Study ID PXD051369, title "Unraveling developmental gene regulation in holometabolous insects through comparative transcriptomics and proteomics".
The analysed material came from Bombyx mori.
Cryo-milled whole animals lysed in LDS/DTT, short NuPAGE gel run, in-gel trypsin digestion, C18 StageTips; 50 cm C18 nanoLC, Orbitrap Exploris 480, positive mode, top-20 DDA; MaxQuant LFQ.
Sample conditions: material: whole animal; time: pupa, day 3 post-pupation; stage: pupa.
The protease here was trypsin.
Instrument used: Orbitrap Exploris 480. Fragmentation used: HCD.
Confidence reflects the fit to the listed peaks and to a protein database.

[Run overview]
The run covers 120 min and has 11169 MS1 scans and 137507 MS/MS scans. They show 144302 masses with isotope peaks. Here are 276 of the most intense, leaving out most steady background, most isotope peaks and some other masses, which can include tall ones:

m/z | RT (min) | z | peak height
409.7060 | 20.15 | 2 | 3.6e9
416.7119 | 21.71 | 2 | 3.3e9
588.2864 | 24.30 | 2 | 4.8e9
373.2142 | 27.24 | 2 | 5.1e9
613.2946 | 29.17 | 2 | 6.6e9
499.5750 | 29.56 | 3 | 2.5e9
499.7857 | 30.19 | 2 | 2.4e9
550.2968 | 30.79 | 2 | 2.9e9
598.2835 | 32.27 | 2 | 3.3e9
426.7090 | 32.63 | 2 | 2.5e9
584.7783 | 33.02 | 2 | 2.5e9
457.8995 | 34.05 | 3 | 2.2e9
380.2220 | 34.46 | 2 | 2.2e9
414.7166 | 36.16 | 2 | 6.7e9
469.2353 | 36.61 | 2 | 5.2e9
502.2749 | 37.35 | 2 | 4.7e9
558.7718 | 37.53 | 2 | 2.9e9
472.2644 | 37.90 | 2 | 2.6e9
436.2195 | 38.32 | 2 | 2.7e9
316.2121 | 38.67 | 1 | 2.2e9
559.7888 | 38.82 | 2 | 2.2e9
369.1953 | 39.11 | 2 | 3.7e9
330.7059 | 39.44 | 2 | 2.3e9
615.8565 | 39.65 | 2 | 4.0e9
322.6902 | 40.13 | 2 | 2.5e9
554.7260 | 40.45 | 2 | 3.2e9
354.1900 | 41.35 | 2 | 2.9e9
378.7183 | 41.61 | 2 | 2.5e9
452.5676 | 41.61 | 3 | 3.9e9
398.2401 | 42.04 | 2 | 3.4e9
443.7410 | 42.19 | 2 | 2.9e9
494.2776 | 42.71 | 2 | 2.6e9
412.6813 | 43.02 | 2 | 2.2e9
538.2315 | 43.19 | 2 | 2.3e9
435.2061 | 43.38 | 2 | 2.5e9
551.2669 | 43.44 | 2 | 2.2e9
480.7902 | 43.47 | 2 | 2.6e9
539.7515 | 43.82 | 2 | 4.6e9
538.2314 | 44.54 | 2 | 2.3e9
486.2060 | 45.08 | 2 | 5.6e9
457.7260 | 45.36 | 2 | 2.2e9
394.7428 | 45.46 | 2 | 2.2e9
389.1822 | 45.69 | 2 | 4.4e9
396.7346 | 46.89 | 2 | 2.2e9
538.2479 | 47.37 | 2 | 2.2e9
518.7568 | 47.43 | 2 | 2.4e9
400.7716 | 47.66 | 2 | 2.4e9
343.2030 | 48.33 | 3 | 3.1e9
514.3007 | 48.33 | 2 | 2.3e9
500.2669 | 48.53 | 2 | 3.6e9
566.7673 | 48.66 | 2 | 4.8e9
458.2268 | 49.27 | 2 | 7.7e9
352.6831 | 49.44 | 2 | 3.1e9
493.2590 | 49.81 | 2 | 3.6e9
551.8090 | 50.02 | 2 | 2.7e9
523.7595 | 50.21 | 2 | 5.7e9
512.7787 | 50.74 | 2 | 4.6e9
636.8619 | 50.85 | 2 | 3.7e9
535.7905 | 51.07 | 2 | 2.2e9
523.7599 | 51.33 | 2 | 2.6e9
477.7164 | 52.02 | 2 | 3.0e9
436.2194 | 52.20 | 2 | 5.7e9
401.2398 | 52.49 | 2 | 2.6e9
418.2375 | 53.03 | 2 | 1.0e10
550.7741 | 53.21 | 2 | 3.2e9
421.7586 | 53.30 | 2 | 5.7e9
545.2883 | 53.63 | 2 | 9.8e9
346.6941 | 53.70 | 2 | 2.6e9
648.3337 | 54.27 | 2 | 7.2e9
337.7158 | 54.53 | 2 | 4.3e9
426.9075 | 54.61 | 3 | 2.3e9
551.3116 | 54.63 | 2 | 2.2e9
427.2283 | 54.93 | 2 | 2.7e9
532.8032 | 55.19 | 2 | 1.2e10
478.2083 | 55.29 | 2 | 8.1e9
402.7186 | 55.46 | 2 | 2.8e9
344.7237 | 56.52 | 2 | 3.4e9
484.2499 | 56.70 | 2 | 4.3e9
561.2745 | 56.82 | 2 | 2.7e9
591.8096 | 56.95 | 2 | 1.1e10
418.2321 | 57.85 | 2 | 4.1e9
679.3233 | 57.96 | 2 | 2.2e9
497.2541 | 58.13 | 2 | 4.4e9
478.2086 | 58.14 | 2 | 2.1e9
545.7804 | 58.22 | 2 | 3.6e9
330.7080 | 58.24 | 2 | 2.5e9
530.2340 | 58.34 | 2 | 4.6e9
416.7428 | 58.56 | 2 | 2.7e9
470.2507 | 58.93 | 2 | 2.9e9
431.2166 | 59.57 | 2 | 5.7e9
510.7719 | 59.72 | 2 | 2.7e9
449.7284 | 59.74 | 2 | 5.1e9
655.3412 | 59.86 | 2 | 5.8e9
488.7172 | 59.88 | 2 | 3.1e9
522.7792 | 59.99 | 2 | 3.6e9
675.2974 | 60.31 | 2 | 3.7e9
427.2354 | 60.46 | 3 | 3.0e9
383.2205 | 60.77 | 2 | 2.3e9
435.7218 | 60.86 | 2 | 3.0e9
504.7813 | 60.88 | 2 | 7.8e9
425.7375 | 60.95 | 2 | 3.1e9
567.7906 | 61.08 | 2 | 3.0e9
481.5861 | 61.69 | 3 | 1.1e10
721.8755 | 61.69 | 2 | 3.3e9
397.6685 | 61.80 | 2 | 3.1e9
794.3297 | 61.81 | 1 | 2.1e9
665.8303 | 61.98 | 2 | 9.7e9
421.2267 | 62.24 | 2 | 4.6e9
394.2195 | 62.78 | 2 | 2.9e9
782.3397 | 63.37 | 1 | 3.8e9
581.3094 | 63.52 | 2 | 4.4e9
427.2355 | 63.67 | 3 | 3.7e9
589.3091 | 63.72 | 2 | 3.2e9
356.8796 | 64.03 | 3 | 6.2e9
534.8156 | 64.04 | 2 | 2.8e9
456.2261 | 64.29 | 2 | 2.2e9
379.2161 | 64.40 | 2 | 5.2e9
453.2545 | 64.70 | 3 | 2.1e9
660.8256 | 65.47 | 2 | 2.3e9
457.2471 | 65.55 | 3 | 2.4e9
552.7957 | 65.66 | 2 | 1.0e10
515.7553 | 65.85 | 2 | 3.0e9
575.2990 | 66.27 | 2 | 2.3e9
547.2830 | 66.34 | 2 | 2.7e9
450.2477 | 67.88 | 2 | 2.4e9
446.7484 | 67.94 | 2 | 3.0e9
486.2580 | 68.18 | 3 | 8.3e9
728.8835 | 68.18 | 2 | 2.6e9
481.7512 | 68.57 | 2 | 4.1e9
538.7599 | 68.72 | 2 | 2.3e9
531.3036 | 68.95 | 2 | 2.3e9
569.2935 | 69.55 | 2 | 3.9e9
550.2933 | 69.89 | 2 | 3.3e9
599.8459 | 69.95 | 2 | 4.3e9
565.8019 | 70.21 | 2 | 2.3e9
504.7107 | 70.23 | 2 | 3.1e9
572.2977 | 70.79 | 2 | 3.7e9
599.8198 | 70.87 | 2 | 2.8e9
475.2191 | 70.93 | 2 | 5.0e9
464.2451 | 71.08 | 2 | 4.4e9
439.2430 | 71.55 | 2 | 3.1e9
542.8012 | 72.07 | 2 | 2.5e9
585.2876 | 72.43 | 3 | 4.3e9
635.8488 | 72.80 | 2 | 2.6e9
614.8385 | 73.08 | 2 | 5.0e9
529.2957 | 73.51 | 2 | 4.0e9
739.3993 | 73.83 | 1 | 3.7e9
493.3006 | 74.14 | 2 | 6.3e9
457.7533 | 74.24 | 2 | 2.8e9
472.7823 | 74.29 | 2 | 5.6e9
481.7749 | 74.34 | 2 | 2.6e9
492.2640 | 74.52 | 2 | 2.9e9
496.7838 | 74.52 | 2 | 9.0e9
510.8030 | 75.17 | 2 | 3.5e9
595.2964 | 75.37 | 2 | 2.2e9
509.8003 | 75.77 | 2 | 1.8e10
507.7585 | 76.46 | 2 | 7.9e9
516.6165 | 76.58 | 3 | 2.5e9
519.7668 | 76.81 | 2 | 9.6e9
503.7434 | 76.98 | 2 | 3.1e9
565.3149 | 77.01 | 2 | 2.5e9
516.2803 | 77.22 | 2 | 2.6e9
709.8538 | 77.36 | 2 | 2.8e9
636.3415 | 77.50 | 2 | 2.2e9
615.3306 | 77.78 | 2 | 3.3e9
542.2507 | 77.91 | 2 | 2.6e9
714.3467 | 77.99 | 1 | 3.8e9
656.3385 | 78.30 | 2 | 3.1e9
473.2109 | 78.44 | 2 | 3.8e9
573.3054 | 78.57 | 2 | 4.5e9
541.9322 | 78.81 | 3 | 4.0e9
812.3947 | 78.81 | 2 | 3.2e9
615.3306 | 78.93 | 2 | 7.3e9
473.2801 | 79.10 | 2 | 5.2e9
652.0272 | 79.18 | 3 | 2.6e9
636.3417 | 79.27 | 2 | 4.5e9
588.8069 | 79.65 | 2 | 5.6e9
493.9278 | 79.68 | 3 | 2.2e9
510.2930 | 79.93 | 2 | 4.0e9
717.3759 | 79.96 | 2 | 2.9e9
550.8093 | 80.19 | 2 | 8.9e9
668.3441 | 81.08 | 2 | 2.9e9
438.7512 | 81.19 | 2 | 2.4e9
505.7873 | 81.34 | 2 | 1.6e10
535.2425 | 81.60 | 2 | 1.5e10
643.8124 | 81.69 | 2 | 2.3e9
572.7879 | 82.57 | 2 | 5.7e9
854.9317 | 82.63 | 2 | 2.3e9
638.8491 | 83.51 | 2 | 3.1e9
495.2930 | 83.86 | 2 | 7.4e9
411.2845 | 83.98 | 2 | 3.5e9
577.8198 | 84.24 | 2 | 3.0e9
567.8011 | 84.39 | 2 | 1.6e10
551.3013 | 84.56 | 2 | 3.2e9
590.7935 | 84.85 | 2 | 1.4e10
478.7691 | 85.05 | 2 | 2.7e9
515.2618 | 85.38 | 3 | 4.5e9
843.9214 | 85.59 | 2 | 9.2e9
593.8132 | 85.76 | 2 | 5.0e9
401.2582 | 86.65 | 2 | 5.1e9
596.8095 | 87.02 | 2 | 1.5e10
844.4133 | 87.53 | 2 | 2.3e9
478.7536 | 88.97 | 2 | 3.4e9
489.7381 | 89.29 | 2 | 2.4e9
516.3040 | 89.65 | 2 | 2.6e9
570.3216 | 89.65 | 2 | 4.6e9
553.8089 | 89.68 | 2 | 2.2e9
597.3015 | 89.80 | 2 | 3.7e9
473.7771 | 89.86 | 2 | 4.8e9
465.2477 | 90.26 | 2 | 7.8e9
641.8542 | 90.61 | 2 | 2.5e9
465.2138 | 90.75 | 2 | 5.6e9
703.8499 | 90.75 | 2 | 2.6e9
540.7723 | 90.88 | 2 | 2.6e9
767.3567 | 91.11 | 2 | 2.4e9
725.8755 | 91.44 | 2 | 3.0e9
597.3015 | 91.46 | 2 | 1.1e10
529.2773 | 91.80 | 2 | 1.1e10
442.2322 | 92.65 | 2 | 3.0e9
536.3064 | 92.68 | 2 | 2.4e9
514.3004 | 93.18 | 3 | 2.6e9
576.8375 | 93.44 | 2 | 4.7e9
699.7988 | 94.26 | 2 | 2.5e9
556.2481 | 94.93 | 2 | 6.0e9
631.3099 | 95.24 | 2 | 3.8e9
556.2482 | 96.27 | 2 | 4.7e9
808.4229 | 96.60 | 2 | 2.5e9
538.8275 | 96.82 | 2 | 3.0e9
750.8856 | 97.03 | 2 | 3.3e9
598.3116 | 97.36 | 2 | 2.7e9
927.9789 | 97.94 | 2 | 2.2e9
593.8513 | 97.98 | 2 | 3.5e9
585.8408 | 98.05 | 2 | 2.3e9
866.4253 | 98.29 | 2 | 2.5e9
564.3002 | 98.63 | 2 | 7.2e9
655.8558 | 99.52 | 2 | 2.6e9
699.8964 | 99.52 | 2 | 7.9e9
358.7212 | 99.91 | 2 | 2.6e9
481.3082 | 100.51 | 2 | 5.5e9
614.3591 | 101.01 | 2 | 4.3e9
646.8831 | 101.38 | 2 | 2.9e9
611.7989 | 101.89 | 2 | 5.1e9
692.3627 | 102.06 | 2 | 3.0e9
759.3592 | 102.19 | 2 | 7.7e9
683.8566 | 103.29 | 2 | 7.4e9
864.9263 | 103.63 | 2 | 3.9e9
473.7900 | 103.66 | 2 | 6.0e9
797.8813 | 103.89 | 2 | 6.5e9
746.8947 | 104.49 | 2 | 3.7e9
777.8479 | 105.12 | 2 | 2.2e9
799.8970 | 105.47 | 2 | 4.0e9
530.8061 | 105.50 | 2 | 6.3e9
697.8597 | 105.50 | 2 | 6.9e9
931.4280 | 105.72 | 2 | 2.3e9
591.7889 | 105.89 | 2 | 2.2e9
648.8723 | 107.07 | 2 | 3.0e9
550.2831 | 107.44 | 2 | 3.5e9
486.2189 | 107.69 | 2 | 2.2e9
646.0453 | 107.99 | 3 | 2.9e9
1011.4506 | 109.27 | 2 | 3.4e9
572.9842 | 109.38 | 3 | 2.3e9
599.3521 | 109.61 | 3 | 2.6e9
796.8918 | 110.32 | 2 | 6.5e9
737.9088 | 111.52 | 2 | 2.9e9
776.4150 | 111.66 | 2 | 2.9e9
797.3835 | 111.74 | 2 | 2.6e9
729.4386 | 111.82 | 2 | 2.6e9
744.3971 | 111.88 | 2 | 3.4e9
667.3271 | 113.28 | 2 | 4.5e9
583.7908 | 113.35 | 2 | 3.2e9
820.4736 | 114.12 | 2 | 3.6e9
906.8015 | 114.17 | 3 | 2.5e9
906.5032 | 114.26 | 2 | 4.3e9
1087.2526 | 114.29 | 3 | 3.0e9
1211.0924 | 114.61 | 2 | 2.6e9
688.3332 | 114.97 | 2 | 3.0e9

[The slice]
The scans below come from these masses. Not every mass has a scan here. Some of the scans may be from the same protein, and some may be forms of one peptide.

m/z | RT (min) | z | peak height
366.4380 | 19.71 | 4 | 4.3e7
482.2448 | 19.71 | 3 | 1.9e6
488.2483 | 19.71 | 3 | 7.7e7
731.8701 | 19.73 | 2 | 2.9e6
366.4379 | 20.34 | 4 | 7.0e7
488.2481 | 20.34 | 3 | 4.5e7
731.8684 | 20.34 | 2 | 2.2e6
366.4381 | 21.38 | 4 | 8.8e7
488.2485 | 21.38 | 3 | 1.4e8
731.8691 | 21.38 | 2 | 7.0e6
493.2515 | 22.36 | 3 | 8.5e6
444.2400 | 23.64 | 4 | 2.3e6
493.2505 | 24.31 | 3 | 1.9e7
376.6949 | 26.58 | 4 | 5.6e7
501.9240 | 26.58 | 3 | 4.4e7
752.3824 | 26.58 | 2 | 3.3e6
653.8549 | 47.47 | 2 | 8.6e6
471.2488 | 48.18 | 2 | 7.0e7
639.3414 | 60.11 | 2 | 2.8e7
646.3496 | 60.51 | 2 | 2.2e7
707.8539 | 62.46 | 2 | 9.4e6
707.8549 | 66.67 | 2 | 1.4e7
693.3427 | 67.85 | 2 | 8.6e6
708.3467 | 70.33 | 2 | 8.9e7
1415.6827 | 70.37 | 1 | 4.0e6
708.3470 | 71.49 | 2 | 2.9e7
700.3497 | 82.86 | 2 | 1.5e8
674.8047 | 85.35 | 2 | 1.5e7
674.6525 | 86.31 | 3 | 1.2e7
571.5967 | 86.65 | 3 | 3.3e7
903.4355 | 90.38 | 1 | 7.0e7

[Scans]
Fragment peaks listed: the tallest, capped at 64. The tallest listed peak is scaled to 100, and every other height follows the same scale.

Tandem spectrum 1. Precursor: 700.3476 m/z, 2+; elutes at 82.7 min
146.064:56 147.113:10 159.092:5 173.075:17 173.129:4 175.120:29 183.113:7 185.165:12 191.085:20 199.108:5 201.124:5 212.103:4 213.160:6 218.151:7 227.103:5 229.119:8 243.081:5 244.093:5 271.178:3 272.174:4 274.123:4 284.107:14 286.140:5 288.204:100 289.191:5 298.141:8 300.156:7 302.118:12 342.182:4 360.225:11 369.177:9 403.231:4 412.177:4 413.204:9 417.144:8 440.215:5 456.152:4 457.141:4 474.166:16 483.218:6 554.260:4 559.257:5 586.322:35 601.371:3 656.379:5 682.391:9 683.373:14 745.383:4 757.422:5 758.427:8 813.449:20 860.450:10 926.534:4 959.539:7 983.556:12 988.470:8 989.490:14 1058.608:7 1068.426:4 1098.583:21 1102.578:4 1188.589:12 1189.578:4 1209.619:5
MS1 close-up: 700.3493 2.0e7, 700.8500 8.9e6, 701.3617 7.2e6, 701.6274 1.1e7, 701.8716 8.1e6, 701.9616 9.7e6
Peaks accounted for:
a1	146.064
y1	147.113
y2-NH3	201.124
y2	218.151
y3-H2O	271.178
a2	274.123
b2-H2O	284.107
int. DGL	286.140
y3	289.191
int. PEA	298.141
b2	302.118
y4	360.225
int. PEAA	369.177
b3	417.144
int. PEAAA	440.215
b4-H2O	456.152
b4-NH3	457.141
b4	474.166
y6	586.322
y8	813.449
y9	926.534
y10	983.556
y11	1098.583
y12-NH3	1209.619
Likeliest peptide: (ac)-MQDGLINPEAAAK (0.85)
From: a variant or close relative of Sex-specific storage-protein 2 (SP2, P20613)

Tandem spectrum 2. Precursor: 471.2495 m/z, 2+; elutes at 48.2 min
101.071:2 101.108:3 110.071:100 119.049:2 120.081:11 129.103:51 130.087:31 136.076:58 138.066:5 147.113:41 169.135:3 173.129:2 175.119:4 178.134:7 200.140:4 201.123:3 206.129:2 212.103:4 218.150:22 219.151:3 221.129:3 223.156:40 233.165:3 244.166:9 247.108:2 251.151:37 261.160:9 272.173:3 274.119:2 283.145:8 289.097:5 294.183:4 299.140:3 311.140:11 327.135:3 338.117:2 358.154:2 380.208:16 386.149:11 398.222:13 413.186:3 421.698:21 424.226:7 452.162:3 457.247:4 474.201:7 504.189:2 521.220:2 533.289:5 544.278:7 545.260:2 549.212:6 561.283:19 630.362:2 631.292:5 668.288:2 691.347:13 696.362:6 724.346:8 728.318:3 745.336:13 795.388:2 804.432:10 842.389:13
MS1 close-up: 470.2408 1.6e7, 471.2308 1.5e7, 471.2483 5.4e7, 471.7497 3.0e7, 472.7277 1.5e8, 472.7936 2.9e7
Peaks accounted for:
imm(K)	101.108
imm(H)	110.071
imm(F)	120.081
y1-H2O	129.103
y1-NH3	130.087
imm(Y)	136.076
y1	147.113
y2-H2O	200.140
y2-NH3	201.123
y2	218.150
a2	223.156
int. LF-CO	233.165
b2	251.151
int. LF	261.160
int. FY-CO	283.145
int. YY-CO	299.140
int. FY	311.140
int. YY	327.135
b3-H2O	380.208
b3	398.222
int. LFY	424.226
int. FYY	474.201
a4	533.289
y4	544.278
b4	561.283
y5	691.347
b5	724.346
b6	795.388
y6	804.432
Likeliest peptide: HLFYYAK (0.99)
From: a variant or close relative of Sex-specific storage-protein 2 (SP2, P20613)

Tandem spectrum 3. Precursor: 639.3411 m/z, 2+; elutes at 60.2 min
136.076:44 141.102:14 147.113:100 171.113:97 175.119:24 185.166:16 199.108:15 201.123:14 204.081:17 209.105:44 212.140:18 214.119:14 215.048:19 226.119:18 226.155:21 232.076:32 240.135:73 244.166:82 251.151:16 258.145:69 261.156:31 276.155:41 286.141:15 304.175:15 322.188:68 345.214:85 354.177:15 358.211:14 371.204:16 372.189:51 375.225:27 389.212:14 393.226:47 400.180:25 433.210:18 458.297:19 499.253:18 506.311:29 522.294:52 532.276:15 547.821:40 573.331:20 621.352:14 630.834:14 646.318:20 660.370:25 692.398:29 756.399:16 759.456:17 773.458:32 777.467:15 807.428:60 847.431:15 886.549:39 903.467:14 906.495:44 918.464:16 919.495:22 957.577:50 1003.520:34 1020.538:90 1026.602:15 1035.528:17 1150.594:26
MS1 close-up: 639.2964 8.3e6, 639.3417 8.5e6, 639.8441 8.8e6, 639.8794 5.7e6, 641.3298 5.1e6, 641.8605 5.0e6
Peaks accounted for:
y1	147.113
b2-H2O	240.135
b2	258.145
y2	276.155
int. VDA	286.141
b3-H2O	354.177
b3	372.189
y3	375.225
int. DAVF	433.210
y4	522.294
prec-NH3 2+	630.834
y6	692.398
y7	807.428
b8	903.467
y8	906.495
y9-NH3	1003.520
y9	1020.538
Likeliest peptide: (fo)-TKNVDAVFVEK (0.90)
From: a variant or close relative of Sex-specific storage-protein 2 (SP2, P20613)

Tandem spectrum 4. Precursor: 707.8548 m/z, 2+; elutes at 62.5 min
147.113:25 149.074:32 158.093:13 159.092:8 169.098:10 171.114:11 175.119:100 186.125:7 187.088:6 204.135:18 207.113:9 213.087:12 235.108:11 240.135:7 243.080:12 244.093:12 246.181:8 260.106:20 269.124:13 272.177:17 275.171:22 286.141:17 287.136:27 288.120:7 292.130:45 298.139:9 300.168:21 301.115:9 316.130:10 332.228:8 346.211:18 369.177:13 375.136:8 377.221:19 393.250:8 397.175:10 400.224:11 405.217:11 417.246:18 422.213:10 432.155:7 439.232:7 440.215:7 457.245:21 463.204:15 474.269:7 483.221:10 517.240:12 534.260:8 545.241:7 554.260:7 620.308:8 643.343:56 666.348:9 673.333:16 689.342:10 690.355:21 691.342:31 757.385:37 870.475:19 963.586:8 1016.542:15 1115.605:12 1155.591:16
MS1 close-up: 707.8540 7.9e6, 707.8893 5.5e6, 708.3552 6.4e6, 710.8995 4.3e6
Peaks accounted for: nothing assigned
Likeliest peptide: unidentified

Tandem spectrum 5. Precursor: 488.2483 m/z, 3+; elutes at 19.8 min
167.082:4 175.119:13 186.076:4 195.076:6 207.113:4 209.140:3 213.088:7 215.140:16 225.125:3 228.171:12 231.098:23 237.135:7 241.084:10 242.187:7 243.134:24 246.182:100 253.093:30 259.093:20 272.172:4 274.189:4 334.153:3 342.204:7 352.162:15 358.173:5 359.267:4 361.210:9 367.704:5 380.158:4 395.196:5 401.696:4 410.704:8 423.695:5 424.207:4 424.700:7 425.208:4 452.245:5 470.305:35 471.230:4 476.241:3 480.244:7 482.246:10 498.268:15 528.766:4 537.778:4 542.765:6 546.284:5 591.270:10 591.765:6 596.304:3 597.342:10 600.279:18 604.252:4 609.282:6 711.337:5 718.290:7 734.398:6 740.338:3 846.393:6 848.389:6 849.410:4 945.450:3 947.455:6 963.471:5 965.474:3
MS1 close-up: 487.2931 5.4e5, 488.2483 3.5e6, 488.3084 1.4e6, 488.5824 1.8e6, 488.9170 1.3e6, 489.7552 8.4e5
Peaks accounted for:
int. HV-CO	209.140
int. EI-CO	215.140
int. EI-H2O	225.125
y2-H2O	228.171
a2	231.098
int. HV	237.135
b2-H2O	241.084
int. IK	242.187
int. EI	243.134
y2	246.182
int. N(deam)H	253.093
b2	259.093
int. N(deam)HV	352.162
int. KNN(deam)	358.173
y3	361.210
y6 2+	367.704
b7-H2O 2+	424.700
prec-H2O 3+	482.246
y4	498.268
y9-NH3 2+	537.778
b9-H2O 2+	542.765
y9 2+	546.284
b5-H2O	596.304
y5	597.342
b10-H2O 2+	600.279
b10 2+	609.282
b6-H2O	711.337
y6	734.398
b7-H2O	848.389
y8-H2O	945.450
b8-H2O	947.455
y8	963.471
b8	965.474
Likeliest peptide: EEIKNN(deam)HVHDVK (0.95)
From: a variant or close relative of Sex-specific storage-protein 2 (SP2, P20613)

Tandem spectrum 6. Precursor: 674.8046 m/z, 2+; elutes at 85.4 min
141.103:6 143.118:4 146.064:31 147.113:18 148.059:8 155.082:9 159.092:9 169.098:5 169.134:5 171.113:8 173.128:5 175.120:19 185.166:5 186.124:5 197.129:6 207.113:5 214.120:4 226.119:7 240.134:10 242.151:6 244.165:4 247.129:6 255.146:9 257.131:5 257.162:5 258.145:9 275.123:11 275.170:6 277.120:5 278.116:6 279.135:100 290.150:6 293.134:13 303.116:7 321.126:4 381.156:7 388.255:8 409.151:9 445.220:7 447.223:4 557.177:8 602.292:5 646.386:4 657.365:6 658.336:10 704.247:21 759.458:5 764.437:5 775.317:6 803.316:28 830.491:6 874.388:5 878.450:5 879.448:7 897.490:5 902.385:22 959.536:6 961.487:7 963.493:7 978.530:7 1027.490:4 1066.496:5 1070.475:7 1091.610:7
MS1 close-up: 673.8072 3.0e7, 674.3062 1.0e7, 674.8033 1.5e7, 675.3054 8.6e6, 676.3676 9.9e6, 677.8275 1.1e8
Peaks accounted for:
y2	279.135
y4	447.223
b5	557.177
b6	704.247
a7	775.317
b7	803.316
a8	874.388
b8	902.385
b10	1070.475
Likeliest peptide: SDC(cam)HGFVVPAPY (0.75)
From: a variant or close relative of Sex-specific storage-protein 2 (SP2, P20613), if the peptide is right

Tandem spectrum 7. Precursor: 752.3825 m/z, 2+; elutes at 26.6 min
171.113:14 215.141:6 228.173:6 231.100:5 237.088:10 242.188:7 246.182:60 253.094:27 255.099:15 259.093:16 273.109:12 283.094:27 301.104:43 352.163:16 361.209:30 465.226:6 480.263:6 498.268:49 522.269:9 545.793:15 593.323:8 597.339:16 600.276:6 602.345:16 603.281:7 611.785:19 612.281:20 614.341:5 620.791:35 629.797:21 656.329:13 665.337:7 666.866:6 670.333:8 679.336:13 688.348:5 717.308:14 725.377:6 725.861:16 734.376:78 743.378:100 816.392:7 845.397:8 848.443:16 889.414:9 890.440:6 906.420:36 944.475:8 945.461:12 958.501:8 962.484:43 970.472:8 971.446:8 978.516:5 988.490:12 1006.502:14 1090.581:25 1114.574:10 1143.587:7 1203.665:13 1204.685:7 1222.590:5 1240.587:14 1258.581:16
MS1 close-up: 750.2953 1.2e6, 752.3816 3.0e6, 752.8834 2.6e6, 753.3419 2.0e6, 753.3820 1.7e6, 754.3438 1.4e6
Against scan 5, this peptide measures about 41.03 Da heavier. Recurring here: that scan's y2, y3, y4 and y5. Moved by the same mass, divided by the ion's charge: that scan's b8 to 1006.502, b10 2+ to 629.797.
Peaks accounted for:
y2-H2O	228.173
int. IK	242.188
y2	246.182
int. HD	253.094
a2	273.109
b2-H2O	283.094
b2	301.104
int. VHD	352.163
y3	361.209
int. NNHV	465.226
y4-H2O	480.263
y4	498.268
y9 2+	545.793
y10-H2O 2+	593.323
y5	597.339
b10-H2O 2+	620.791
b10 2+	629.797
b5	656.329
y11 2+	666.866
b11-H2O 2+	670.333
b11 2+	679.336
prec-H2O 2+	743.378
y7	848.443
b7-H2O	889.414
y8-H2O	944.475
y8-NH3	945.461
y8	962.484
b8-H2O	988.490
b8	1006.502
y9	1090.581
y10	1203.665
b10-H2O	1240.587
b10	1258.581
Likeliest peptide: (ac)-EEIKNNHVHDVK (0.90)
From: a variant or close relative of Sex-specific storage-protein 2 (SP2, P20613)

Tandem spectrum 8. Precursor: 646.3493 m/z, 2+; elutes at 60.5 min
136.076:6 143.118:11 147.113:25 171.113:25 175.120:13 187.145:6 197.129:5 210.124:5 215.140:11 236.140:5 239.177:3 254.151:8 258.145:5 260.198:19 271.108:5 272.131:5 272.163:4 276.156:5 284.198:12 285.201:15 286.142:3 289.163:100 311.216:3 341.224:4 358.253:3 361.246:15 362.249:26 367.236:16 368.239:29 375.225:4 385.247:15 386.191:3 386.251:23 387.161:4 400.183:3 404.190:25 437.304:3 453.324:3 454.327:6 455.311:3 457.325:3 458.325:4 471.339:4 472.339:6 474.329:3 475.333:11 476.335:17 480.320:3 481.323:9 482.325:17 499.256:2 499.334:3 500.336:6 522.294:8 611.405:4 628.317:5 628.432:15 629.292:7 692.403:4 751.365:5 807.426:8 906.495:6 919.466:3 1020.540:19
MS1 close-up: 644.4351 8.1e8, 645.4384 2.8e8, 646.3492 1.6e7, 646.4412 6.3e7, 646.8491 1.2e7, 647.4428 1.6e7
Peaks accounted for:
y1	147.113
b2-H2O	254.151
y2-H2O	258.145
b2	272.163
y2	276.156
y3	375.225
y4	522.294
y6	692.403
y7	807.426
y8	906.495
y9	1020.540
Likeliest peptide: (ac)-TKNVDAVFVEK (0.35)
From: a variant or close relative of Sex-specific storage-protein 2 (SP2, P20613), if the peptide is right

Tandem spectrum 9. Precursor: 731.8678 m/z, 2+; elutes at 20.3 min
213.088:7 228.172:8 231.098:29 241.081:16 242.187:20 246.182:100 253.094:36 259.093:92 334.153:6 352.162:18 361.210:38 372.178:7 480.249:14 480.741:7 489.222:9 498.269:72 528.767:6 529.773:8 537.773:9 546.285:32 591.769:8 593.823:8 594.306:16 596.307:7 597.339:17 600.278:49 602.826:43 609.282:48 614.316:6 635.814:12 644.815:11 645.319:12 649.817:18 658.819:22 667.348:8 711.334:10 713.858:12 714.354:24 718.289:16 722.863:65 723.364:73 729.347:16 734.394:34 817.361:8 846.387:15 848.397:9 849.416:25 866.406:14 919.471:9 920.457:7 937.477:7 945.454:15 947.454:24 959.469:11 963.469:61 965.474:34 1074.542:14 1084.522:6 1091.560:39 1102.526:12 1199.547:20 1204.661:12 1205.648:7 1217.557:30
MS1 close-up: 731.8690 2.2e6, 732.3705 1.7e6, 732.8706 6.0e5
The same neutral mass as scan 5, at another charge. The peaks in common include that scan's b10 2+, y2, y3, y4, y5, y6, y8 and y9 2+.
Peaks accounted for:
y2-H2O	228.172
a2	231.098
b2-H2O	241.081
int. IK	242.187
y2	246.182
int. N(deam)H	253.094
b2	259.093
int. N(deam)HV	352.162
y3	361.210
b3	372.178
int. N(deam)HVH	489.222
y4	498.269
y9-NH3 2+	537.773
y9 2+	546.285
y10-H2O 2+	593.823
y10-NH3 2+	594.306
b5-H2O	596.307
y5	597.339
b10-H2O 2+	600.278
y10 2+	602.826
b10 2+	609.282
b5	614.316
b11-H2O 2+	649.817
b11 2+	658.819
y11 2+	667.348
b6-H2O	711.334
prec-H2O 2+	722.863
prec-NH3 2+	723.364
b6	729.347
y6	734.394
b7-H2O	848.397
y7	849.416
b7	866.406
a8	937.477
y8-H2O	945.454
b8-H2O	947.454
y8	963.469
b8	965.474
y9-NH3	1074.542
b9-H2O	1084.522
y9	1091.560
b9	1102.526
b10-H2O	1199.547
y10	1204.661
b10	1217.557
Likeliest peptide: EEIKNN(deam)HVHDVK (0.99)
From: a variant or close relative of Sex-specific storage-protein 2 (SP2, P20613)

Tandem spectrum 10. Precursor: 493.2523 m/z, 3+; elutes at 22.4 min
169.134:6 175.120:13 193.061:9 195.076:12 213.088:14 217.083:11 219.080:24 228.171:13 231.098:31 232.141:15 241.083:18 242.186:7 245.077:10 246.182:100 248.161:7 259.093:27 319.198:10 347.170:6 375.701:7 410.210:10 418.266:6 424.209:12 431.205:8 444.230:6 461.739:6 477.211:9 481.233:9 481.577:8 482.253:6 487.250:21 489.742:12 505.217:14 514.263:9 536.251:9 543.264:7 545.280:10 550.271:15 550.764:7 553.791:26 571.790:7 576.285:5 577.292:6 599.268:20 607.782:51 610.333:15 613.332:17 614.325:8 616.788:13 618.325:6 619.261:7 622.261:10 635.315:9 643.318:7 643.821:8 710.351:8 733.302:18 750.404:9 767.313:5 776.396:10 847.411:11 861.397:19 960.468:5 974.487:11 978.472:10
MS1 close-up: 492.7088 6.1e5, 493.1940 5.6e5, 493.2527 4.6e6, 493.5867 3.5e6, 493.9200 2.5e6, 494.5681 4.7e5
Relative to scan 5, this peptide measures about 15.01 Da heavier. The peaks in common include scan 5's b2 and y2. Moved by the same mass, divided by the ion's charge: scan 5's b10 2+ to 616.788, y8 to 978.472, y9 2+ to 553.791.
Peaks accounted for:
y2-H2O	228.171
a2	231.098
b2-H2O	241.083
int. IK	242.186
y2	246.182
b2	259.093
y6 2+	375.701
b7-H2O 2+	424.209
y8-NH3 2+	481.233
prec-H2O 3+	487.250
y8 2+	489.742
int. HVH(ox)D	505.217
y4	514.263
y9-NH3 2+	545.280
b9-H2O 2+	550.271
b9-NH3 2+	550.764
y9 2+	553.791
b10-H2O 2+	607.782
y10 2+	610.333
y5	613.332
b10 2+	616.788
b6-H2O	710.351
b7-H2O	847.411
y8-H2O	960.468
y8	978.472
Likeliest peptide: EEIKNNHVH(ox)DVK (0.75)
From: a variant or close relative of Sex-specific storage-protein 2 (SP2, P20613), if the peptide is right

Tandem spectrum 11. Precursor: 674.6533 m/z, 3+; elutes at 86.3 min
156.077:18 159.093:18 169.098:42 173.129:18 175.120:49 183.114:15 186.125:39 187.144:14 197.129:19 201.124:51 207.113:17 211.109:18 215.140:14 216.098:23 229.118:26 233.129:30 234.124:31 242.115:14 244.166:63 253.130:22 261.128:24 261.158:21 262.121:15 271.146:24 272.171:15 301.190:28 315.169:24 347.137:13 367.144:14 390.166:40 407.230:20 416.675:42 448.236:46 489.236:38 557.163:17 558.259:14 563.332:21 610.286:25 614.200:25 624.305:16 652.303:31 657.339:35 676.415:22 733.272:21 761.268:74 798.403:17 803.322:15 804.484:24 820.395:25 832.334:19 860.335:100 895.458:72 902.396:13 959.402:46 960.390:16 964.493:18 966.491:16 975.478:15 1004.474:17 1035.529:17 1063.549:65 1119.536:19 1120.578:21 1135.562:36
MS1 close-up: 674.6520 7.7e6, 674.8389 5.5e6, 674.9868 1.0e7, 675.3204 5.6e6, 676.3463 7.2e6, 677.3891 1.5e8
Peaks accounted for:
y2	244.166
int. PYE	390.166
y3	407.230
y7 2+	448.236
int. PYEV	489.236
int. PAPYE	558.259
b5	614.200
int. PYEVY	652.303
a6	733.272
b6	761.268
y6	798.403
b7	860.335
y7	895.458
b8	959.402
y8	966.491
y9	1063.549
Likeliest peptide: SDC(cam)H(cam)GFVVPAPYEVYPK (0.45); else (cam)-SDC(cam)HGFVVPAPYEVYPK (0.15); else SD(cam)C(cam)HGFVVPAPYEVYPK (0.05)
From: a variant or close relative of Sex-specific storage-protein 2 (SP2, P20613), if the peptide is right

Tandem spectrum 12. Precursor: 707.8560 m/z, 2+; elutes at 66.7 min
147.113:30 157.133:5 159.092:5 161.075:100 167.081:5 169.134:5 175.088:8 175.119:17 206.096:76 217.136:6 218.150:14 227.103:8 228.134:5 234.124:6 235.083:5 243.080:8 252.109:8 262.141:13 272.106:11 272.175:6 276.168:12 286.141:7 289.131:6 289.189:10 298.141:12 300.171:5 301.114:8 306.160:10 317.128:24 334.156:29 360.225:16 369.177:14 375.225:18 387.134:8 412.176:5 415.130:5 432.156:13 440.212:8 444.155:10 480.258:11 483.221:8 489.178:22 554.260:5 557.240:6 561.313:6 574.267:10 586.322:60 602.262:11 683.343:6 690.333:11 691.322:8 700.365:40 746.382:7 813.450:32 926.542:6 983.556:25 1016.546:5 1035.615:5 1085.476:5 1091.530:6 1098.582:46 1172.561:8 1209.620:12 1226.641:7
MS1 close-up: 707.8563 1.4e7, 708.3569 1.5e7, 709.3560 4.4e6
Against scan 1, this peptide measures about 15.02 Da heavier. Recurring here: that scan's y2, y3, y4, y6, y8, y9, y10 and y11. Moved by the same mass: scan 1's b2 to 317.128, b3 to 432.156, b4 to 489.178.
Peaks accounted for:
y1	147.113
a1	161.075
y2	218.150
int. PE	227.103
int. IN	228.134
int. DGL	286.141
a2	289.131
y3	289.189
int. PEA	298.141
int. QDG	301.114
b2	317.128
y4	360.225
int. PEAA	369.177
b3-NH3	415.130
b3	432.156
int. PEAAA	440.212
b4	489.178
a5	574.267
y6	586.322
b5	602.262
y7-NH3	683.343
y7	700.365
y8	813.450
y9	926.542
y10	983.556
y11	1098.582
y12-NH3	1209.620
y12	1226.641
Likeliest peptide: (cam)-MQDGLINPEAAAK (0.60); else M(cam)QDGLINPEAAAK (0.30)
From: a variant or close relative of Sex-specific storage-protein 2 (SP2, P20613)

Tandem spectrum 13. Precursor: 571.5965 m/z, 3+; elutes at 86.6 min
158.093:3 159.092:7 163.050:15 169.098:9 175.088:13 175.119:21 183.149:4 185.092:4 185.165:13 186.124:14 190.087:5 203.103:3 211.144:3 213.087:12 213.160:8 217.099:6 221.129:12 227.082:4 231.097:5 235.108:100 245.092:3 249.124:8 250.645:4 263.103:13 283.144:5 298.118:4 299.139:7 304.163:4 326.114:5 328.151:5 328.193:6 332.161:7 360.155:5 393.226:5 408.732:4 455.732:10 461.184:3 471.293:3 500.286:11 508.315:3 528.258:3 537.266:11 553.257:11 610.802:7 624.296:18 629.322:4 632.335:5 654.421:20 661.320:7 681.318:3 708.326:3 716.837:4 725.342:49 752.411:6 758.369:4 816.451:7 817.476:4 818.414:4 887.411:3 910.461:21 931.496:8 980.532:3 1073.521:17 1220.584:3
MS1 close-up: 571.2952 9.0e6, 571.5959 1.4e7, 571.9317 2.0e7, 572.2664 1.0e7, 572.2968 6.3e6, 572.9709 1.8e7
Peaks accounted for:
y1-NH3	158.093
y1	175.119
int. ET-CO	203.103
int. ET-H2O	213.087
int. TF-CO	221.129
int. ET	231.097
a2	235.108
b2-H2O	245.092
int. TF	249.124
b2	263.103
y3	393.226
y7 2+	455.732
y8-H2O 2+	528.258
y8 2+	537.266
y4	553.257
y9 2+	610.802
y5	624.296
y10 2+	661.320
y6-NH3	708.326
y11-H2O 2+	716.837
y6	725.342
y7	910.461
y8	1073.521
y9	1220.584
Likeliest peptide: DFETFYK(cam)TAC(cam)FAR (0.90)
From: a variant or close relative of Sex-specific storage-protein 2 (SP2, P20613)

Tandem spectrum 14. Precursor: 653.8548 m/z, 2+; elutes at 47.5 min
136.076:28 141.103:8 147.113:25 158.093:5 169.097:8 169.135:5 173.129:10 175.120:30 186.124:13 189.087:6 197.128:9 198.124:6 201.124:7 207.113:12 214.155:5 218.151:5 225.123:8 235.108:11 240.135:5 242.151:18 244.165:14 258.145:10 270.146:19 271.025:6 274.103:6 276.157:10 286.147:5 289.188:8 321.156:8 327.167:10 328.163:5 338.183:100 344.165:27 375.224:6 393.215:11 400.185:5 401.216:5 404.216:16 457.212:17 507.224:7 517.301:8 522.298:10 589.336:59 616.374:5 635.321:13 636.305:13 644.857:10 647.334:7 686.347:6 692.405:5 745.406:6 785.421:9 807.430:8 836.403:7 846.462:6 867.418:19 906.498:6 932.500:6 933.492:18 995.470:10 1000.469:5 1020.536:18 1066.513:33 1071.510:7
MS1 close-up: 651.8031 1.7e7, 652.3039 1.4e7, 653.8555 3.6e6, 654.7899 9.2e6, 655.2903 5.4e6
Relative to scan 3, the neutral mass is about 29.03 Da heavier. The peaks in common include scan 3's y1, y2, y3, y4, y6, y7, y8 and y9. Shifted by that mass: that scan's b3 to 401.216, b8 to 932.500.
Peaks accounted for:
y1	147.113
y2-H2O	258.145
b2-NH3	270.146
y2	276.157
y6-NH3 2+	338.183
y3	375.224
b7 2+	393.215
int. NVDA	400.185
b3	401.216
y7 2+	404.216
y4	522.298
prec-H2O 2+	644.857
b6	686.347
y6	692.405
b7	785.421
y7	807.430
y8	906.498
b8	932.500
y9	1020.536
Likeliest peptide: TK(cam)NVDAVFVEK (0.65); else (cam)-TKNVDAVFVEK (0.10)
From: a variant or close relative of Sex-specific storage-protein 2 (SP2, P20613), if the peptide is right

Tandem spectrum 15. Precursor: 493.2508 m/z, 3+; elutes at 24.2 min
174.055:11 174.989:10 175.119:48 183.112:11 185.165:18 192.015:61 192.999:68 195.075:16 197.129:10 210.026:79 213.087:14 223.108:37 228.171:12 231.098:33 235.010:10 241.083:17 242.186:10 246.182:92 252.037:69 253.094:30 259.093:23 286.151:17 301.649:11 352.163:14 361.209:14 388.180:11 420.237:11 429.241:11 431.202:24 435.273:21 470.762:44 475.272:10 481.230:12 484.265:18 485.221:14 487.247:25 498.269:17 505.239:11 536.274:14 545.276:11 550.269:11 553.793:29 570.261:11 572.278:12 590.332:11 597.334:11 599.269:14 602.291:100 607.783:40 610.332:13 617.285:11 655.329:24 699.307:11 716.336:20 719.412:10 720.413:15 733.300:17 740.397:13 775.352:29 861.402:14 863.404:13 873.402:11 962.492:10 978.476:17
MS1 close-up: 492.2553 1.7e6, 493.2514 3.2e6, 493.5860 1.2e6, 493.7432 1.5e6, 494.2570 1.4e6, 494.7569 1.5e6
Relative to scan 5, the neutral mass is about 15.01 Da heavier. The peaks in common include that scan's b2, y2, y3, y4 and y5. Shifted by that mass, divided by the ion's charge: scan 5's y8 to 978.476, y9 2+ to 553.793.
Peaks accounted for:
y2-H2O	228.171
a2	231.098
b2-H2O	241.083
y2	246.182
b2	259.093
int. VHD	352.163
y3	361.209
y8-NH3 2+	481.230
prec-H2O 3+	487.247
y4	498.269
y9-NH3 2+	545.276
b9-H2O 2+	550.269
y9 2+	553.793
y5	597.334
b10-H2O 2+	607.783
y10 2+	610.332
b7-H2O	863.404
y8	978.476
Likeliest peptide: EEIKNNH(ox)VHDVK (0.70)
From: a variant or close relative of Sex-specific storage-protein 2 (SP2, P20613), if the peptide is right

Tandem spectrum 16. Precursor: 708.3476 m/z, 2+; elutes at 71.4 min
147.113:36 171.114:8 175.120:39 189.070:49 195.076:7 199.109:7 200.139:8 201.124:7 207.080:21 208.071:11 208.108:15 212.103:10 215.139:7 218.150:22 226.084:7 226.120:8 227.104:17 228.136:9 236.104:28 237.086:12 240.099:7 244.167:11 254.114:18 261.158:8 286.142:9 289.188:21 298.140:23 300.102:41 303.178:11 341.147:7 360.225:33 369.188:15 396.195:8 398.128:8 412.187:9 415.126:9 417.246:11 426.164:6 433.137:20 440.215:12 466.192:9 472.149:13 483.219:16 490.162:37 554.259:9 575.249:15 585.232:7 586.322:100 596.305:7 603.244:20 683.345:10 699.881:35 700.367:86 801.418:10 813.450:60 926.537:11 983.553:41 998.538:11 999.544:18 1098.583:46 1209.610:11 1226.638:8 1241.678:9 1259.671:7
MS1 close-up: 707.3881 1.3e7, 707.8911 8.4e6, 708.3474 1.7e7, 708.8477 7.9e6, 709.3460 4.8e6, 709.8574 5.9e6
Relative to scan 1, the neutral mass is about 16.00 Da heavier. Shared peaks include scan 1's y2, y3, y4, y6, y8, y9, y10 and y11. Shifted by that mass: that scan's b3 to 433.137, b4 to 490.162.
Peaks accounted for:
y1	147.113
int. GL	171.114
int. PE-CO	199.109
y2-H2O	200.139
y2-NH3	201.124
int. NP	212.103
y2	218.150
int. PE	227.104
int. IN	228.136
b2-CH4SO	254.114
int. DGL	286.142
y3	289.188
int. PEA	298.140
b2-H2O	300.102
int. NPE	341.147
y4	360.225
int. NPEA	412.187
b3-H2O	415.126
b4-CH4SO	426.164
b3	433.137
int. PEAAA	440.215
b4-H2O	472.149
b4	490.162
a5	575.249
b5-H2O	585.232
y6	586.322
b5	603.244
y7-NH3	683.345
y7	700.367
y8	813.450
y9	926.537
y10	983.553
y11	1098.583
y12-NH3	1209.610
y12	1226.638
Likeliest peptide: (ac)-M(ox)QDGLINPEAAAK (0.90)
From: a variant or close relative of Sex-specific storage-protein 2 (SP2, P20613)

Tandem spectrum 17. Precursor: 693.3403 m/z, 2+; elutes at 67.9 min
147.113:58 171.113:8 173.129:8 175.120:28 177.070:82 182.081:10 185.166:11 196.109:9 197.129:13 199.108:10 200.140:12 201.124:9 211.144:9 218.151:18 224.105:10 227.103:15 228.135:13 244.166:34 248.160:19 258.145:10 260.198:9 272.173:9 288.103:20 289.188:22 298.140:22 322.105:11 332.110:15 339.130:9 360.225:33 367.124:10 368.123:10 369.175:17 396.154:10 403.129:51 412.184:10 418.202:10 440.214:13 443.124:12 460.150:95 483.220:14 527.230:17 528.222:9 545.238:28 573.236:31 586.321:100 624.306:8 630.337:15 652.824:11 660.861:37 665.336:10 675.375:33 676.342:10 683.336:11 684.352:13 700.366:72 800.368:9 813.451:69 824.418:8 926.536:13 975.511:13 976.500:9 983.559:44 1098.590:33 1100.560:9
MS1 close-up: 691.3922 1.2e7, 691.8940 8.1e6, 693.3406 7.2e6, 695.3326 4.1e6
Relative to scan 1, the neutral mass is about 14.01 Da lighter. Recurring here: scan 1's y2, y3, y4, y6, y8, y9, y10 and y11. Shifted by that mass: scan 1's b2 to 288.103, b3 to 403.129, b4 to 460.150.
Peaks accounted for:
y1	147.113
int. GL	171.113
int. PE-CO	199.108
y2-H2O	200.140
y2-NH3	201.124
y2	218.151
int. PE	227.103
int. IN	228.135
b2	288.103
y3	289.188
int. PEA	298.140
y4	360.225
b3	403.129
int. NPEA	412.184
int. PEAAA	440.214
b4-NH3	443.124
b4	460.150
a5	545.238
b5	573.236
y6	586.321
y7-NH3	683.336
y7	700.366
b7	800.368
y8	813.451
y9	926.536
y10	983.559
y11	1098.590
Likeliest peptide: (fo)-MQDGLINPEAAAK (0.90)
From: a variant or close relative of Sex-specific storage-protein 2 (SP2, P20613)

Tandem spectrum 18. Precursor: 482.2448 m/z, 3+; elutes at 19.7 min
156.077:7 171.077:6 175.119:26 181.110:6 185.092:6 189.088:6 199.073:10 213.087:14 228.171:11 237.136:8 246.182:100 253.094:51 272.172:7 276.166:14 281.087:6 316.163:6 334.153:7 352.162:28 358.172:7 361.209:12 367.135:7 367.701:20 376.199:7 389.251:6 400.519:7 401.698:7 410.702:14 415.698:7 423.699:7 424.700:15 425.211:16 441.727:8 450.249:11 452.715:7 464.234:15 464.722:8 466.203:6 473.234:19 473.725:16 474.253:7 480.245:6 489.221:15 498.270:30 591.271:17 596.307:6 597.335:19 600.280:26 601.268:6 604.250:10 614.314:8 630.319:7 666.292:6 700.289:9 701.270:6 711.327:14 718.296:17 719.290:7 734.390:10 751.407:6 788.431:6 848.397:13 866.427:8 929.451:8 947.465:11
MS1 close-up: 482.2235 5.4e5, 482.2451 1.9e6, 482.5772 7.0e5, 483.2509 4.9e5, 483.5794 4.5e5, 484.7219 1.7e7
Against scan 9, this peptide measures about 18.01 Da lighter. The peaks in common include scan 9's b5, y2, y3, y4, y5 and y6. Moved by the same mass, divided by the ion's charge: scan 9's b6 to 711.327, b7 to 848.397, b8 to 947.465, b10 2+ to 600.280.
Peaks accounted for:
y3 2+	181.110
y2-H2O	228.171
int. HV	237.136
y2	246.182
int. HD	253.094
int. N(-nh3)HV	334.153
int. VHD	352.162
y3	361.209
y6 2+	367.701
b7-H2O 2+	415.698
b7 2+	424.700
y8-H2O 2+	464.234
y8-NH3 2+	464.722
y8 2+	473.234
int. HVHD	489.221
y4	498.270
b10-H2O 2+	591.271
b5-H2O	596.307
y5	597.335
b10 2+	600.280
b5	614.314
b6	711.327
y6	734.390
b7	848.397
b8-H2O	929.451
b8	947.465
Likeliest peptide: EEIKNN(-nh3)HVHDVK (0.80); else EEIKN(-nh3)NHVHDVK (0.05)
From: a variant or close relative of Sex-specific storage-protein 2 (SP2, P20613)

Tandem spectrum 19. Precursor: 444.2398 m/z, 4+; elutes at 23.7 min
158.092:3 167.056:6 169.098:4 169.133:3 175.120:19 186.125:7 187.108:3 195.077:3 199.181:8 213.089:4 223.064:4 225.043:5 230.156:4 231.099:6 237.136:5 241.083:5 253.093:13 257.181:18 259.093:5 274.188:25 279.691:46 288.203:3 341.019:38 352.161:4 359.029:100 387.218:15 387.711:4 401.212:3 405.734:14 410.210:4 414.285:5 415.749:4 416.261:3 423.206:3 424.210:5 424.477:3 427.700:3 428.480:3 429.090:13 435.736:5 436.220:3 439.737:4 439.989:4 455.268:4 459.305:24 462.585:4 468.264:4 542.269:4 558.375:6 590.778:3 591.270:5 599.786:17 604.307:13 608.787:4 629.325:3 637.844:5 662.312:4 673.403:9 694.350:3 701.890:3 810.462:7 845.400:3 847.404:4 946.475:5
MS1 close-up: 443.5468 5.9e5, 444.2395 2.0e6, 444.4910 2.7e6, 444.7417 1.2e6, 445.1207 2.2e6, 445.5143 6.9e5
Peaks accounted for:
y1-NH3	158.092
y1	175.120
y3 2+	230.156
a2	231.099
int. HV	237.136
b2-H2O	241.083
int. HD	253.093
b2	259.093
y2	274.188
y4 2+	279.691
int. VHD	352.161
y6 2+	405.734
b7-H2O 2+	424.210
prec-H2O 4+	439.737
prec-NH3 4+	439.989
y7 2+	455.268
y3	459.305
y11 3+	468.264
b9-H2O 2+	542.269
y4	558.375
b10-H2O 2+	599.786
b10 2+	608.787
y10-NH3 2+	629.325
y10 2+	637.844
y5	673.403
y11 2+	701.890
y6	810.462
b7-H2O	847.404
b8-H2O	946.475
Likeliest peptide: EEIKNNHVHDVK(cam)VR (0.90)
From: a variant or close relative of Sex-specific storage-protein 2 (SP2, P20613)

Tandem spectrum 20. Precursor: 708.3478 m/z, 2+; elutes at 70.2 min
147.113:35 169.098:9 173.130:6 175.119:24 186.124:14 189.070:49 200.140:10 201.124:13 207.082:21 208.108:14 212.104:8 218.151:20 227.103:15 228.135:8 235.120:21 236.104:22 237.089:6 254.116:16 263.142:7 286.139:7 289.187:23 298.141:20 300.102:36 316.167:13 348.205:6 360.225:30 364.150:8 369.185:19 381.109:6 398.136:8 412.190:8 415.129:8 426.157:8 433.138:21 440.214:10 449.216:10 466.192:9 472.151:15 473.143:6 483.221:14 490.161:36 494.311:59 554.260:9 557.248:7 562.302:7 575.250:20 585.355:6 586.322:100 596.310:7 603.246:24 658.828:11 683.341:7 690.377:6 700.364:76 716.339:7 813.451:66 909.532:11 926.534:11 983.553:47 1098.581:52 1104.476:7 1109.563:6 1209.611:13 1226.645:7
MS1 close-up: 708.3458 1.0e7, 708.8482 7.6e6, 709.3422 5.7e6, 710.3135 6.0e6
Same precursor as scan 16. Recurring here: scan 16's y4, y6, y7, y8, y9, y10, y11 and y12.
Peaks accounted for:
y1	147.113
y2-H2O	200.140
y2-NH3	201.124
int. NP	212.104
y2	218.151
int. PE	227.103
int. IN	228.135
b2-CH4SO	254.116
int. DGL	286.139
y3	289.187
int. PEA	298.141
b2-H2O	300.102
y4	360.225
b3-H2O	415.129
b3	433.138
int. PEAAA	440.214
b4-H2O	472.151
b4	490.161
a5	575.250
y6	586.322
b5	603.246
y7-NH3	683.341
y7	700.364
y8	813.451
y9	926.534
y10	983.553
y11	1098.581
y12-NH3	1209.611
y12	1226.645
Likeliest peptide: (ac)-M(ox)QDGLINPEAAAK (0.90)
From: a variant or close relative of Sex-specific storage-protein 2 (SP2, P20613)

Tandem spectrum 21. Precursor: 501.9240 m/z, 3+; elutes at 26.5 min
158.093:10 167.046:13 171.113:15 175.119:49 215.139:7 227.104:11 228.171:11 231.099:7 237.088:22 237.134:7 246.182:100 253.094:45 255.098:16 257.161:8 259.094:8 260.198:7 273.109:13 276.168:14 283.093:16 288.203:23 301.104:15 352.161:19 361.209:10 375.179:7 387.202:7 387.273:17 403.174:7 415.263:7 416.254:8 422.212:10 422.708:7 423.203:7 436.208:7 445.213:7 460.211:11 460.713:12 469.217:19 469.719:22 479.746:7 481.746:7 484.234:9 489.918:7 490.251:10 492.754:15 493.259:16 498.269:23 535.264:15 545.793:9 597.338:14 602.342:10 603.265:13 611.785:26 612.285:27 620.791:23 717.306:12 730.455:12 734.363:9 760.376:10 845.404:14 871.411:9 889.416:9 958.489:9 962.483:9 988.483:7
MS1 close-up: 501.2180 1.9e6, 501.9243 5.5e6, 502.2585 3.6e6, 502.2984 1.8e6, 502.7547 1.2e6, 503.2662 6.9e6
The same neutral mass as scan 7, in a different charge state and at about the same time. Shared peaks include that scan's b2, y2, y3, y4, y5, y8 and y9 2+.
Peaks accounted for:
y2-H2O	228.171
y2	246.182
a2	273.109
b2-H2O	283.093
b2	301.104
int. VHD	352.161
y3	361.209
b7-H2O 2+	445.213
y8 2+	481.746
y4	498.269
y9 2+	545.793
y5	597.338
b10-H2O 2+	620.791
b7-H2O	889.416
y8	962.483
b8-H2O	988.483
Likeliest peptide: (ac)-EEIKNNHVHDVK (0.70)
From: a variant or close relative of Sex-specific storage-protein 2 (SP2, P20613), if the peptide is right

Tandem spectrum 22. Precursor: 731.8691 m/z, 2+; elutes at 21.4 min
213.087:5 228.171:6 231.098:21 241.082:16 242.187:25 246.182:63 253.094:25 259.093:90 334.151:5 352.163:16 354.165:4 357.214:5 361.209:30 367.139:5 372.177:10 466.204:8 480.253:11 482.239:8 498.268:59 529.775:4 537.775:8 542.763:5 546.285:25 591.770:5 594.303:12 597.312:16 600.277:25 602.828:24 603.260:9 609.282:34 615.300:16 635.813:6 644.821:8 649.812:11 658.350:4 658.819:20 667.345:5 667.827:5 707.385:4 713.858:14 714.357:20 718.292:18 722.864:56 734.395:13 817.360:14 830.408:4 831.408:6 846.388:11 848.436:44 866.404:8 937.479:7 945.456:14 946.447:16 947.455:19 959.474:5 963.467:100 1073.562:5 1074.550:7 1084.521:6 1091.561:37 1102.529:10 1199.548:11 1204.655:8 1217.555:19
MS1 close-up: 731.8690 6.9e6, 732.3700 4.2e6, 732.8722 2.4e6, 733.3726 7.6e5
The same neutral mass as scan 5, in a different charge state, but 2 min later. A modification may sit on another residue here, which would move the fragments between the two sites. Shared peaks include that scan's b2, b10 2+, y2, y3, y4, y6, y8 and y9 2+.
Peaks accounted for:
y2-H2O	228.171
a2	231.098
b2-H2O	241.082
int. IK	242.187
y2	246.182
int. HD	253.094
b2	259.093
int. VHD	352.163
b3-H2O	354.165
int. IKN(deam)	357.214
y3	361.209
int. N(deam)NH	367.139
b3	372.177
int. N(deam)NHV	466.204
y4-H2O	480.253
y8 2+	482.239
y4	498.268
y9-NH3 2+	537.775
b9-H2O 2+	542.763
y9 2+	546.285
b10-H2O 2+	600.277
y10 2+	602.828
b10 2+	609.282
b5	615.300
b11-H2O 2+	649.812
b11 2+	658.819
y11 2+	667.345
prec-H2O 2+	722.864
y6	734.395
y7-NH3	831.408
y7	848.436
b7	866.404
y8-H2O	945.456
y8-NH3	946.447
b8-H2O	947.455
y8	963.467
b9-H2O	1084.521
y9	1091.561
b9	1102.529
b10-H2O	1199.548
y10	1204.655
b10	1217.555
Likeliest peptide: EEIKN(deam)NHVHDVK (0.99)
From: a variant or close relative of Sex-specific storage-protein 2 (SP2, P20613)

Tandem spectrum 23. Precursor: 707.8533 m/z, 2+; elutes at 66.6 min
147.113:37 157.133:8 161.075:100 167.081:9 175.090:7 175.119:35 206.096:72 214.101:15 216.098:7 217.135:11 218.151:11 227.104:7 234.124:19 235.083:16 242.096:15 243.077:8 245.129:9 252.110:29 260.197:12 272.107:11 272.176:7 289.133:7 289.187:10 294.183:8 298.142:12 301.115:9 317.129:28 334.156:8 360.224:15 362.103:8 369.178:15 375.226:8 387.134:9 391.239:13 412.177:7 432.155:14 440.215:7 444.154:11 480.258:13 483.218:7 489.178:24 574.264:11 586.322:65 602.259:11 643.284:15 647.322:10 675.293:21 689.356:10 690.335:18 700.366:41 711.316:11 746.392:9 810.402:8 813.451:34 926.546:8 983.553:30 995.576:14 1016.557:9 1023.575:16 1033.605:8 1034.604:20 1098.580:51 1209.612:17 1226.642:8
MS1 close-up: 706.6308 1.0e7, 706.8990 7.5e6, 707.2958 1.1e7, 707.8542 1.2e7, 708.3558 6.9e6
Against scan 1, the neutral mass is about 15.01 Da heavier. The peaks in common include scan 1's y1, y2, y3, y4, y6, y8, y10 and y11. Shifted by that mass: that scan's b2 to 317.129, b3 to 432.155, b4 to 489.178.
Peaks accounted for:
y1	147.113
a1	161.075
y2	218.151
int. PE	227.104
a2	289.133
y3	289.187
int. PEA	298.142
int. QDG	301.115
b2	317.129
y4	360.224
int. PEAA	369.178
b3	432.155
int. PEAAA	440.215
b4	489.178
a5	574.264
y6	586.322
b5	602.259
y7	700.366
y8	813.451
y10	983.553
y11	1098.580
y12-NH3	1209.612
y12	1226.642
Likeliest peptide: (cam)-MQDGLINPEAAAK (0.75); else M(cam)QDGLINPEAAAK (0.15)
From: a variant or close relative of Sex-specific storage-protein 2 (SP2, P20613)

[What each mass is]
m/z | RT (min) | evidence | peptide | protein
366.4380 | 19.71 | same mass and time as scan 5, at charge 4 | EEIKNN(deam)HVHDVK | a variant or close relative of SP2
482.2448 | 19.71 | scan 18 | EEIKNN(-nh3)HVHDVK (site uncertain) | a variant or close relative of SP2
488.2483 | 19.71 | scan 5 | EEIKNN(deam)HVHDVK | a variant or close relative of SP2
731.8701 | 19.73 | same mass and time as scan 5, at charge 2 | EEIKNN(deam)HVHDVK | a variant or close relative of SP2
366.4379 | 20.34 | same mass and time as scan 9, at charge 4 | EEIKNN(deam)HVHDVK | a variant or close relative of SP2
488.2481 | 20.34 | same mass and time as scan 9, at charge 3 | EEIKNN(deam)HVHDVK | a variant or close relative of SP2
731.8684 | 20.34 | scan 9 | EEIKNN(deam)HVHDVK | a variant or close relative of SP2
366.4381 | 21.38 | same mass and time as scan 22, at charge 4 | EEIKN(deam)NHVHDVK | a variant or close relative of SP2
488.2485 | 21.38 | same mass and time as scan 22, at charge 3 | EEIKN(deam)NHVHDVK | a variant or close relative of SP2
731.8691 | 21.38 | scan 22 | EEIKN(deam)NHVHDVK | a variant or close relative of SP2
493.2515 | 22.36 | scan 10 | EEIKNNHVH(ox)DVK (uncertain) | a variant or close relative of SP2, if the peptide is right
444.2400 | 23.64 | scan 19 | EEIKNNHVHDVK(cam)VR | a variant or close relative of SP2
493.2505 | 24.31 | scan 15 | EEIKNNH(ox)VHDVK (uncertain) | a variant or close relative of SP2, if the peptide is right
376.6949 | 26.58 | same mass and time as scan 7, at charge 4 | (ac)-EEIKNNHVHDVK | a variant or close relative of SP2
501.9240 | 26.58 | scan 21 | (ac)-EEIKNNHVHDVK (uncertain) | a variant or close relative of SP2, if the peptide is right
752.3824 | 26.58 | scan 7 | (ac)-EEIKNNHVHDVK | a variant or close relative of SP2
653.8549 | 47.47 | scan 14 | TK(cam)NVDAVFVEK (uncertain) | a variant or close relative of SP2, if the peptide is right
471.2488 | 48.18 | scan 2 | HLFYYAK | a variant or close relative of SP2
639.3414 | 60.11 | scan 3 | (fo)-TKNVDAVFVEK | a variant or close relative of SP2
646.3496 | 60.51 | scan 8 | (ac)-TKNVDAVFVEK (only a guess) | a variant or close relative of SP2, if the peptide is right
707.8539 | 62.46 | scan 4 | unassigned | -
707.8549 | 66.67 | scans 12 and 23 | (cam)-MQDGLINPEAAAK (site uncertain) | a variant or close relative of SP2
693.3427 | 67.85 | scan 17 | (fo)-MQDGLINPEAAAK | a variant or close relative of SP2
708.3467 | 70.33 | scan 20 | (ac)-M(ox)QDGLINPEAAAK | a variant or close relative of SP2
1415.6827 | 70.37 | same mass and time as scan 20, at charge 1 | (ac)-M(ox)QDGLINPEAAAK | a variant or close relative of SP2
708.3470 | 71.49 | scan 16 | (ac)-M(ox)QDGLINPEAAAK | a variant or close relative of SP2
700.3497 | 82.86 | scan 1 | (ac)-MQDGLINPEAAAK | a variant or close relative of SP2
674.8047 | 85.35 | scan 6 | SDC(cam)HGFVVPAPY (uncertain) | a variant or close relative of SP2, if the peptide is right
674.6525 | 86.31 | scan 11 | SDC(cam)H(cam)GFVVPAPYEVYPK (only a guess) | a variant or close relative of SP2, if the peptide is right
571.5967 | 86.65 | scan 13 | DFETFYK(cam)TAC(cam)FAR | a variant or close relative of SP2
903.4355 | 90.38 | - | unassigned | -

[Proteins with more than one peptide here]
- Scans 1, 2, 3, 5, 7, 9, 12, 13, 16, 17, 18, 19, 20, 22 and 23: 6 peptides of Sex-specific storage-protein 2 (SP2, P20613) or of its close relatives. Scans 6, 8, 10, 11, 14, 15 and 21 may belong here too.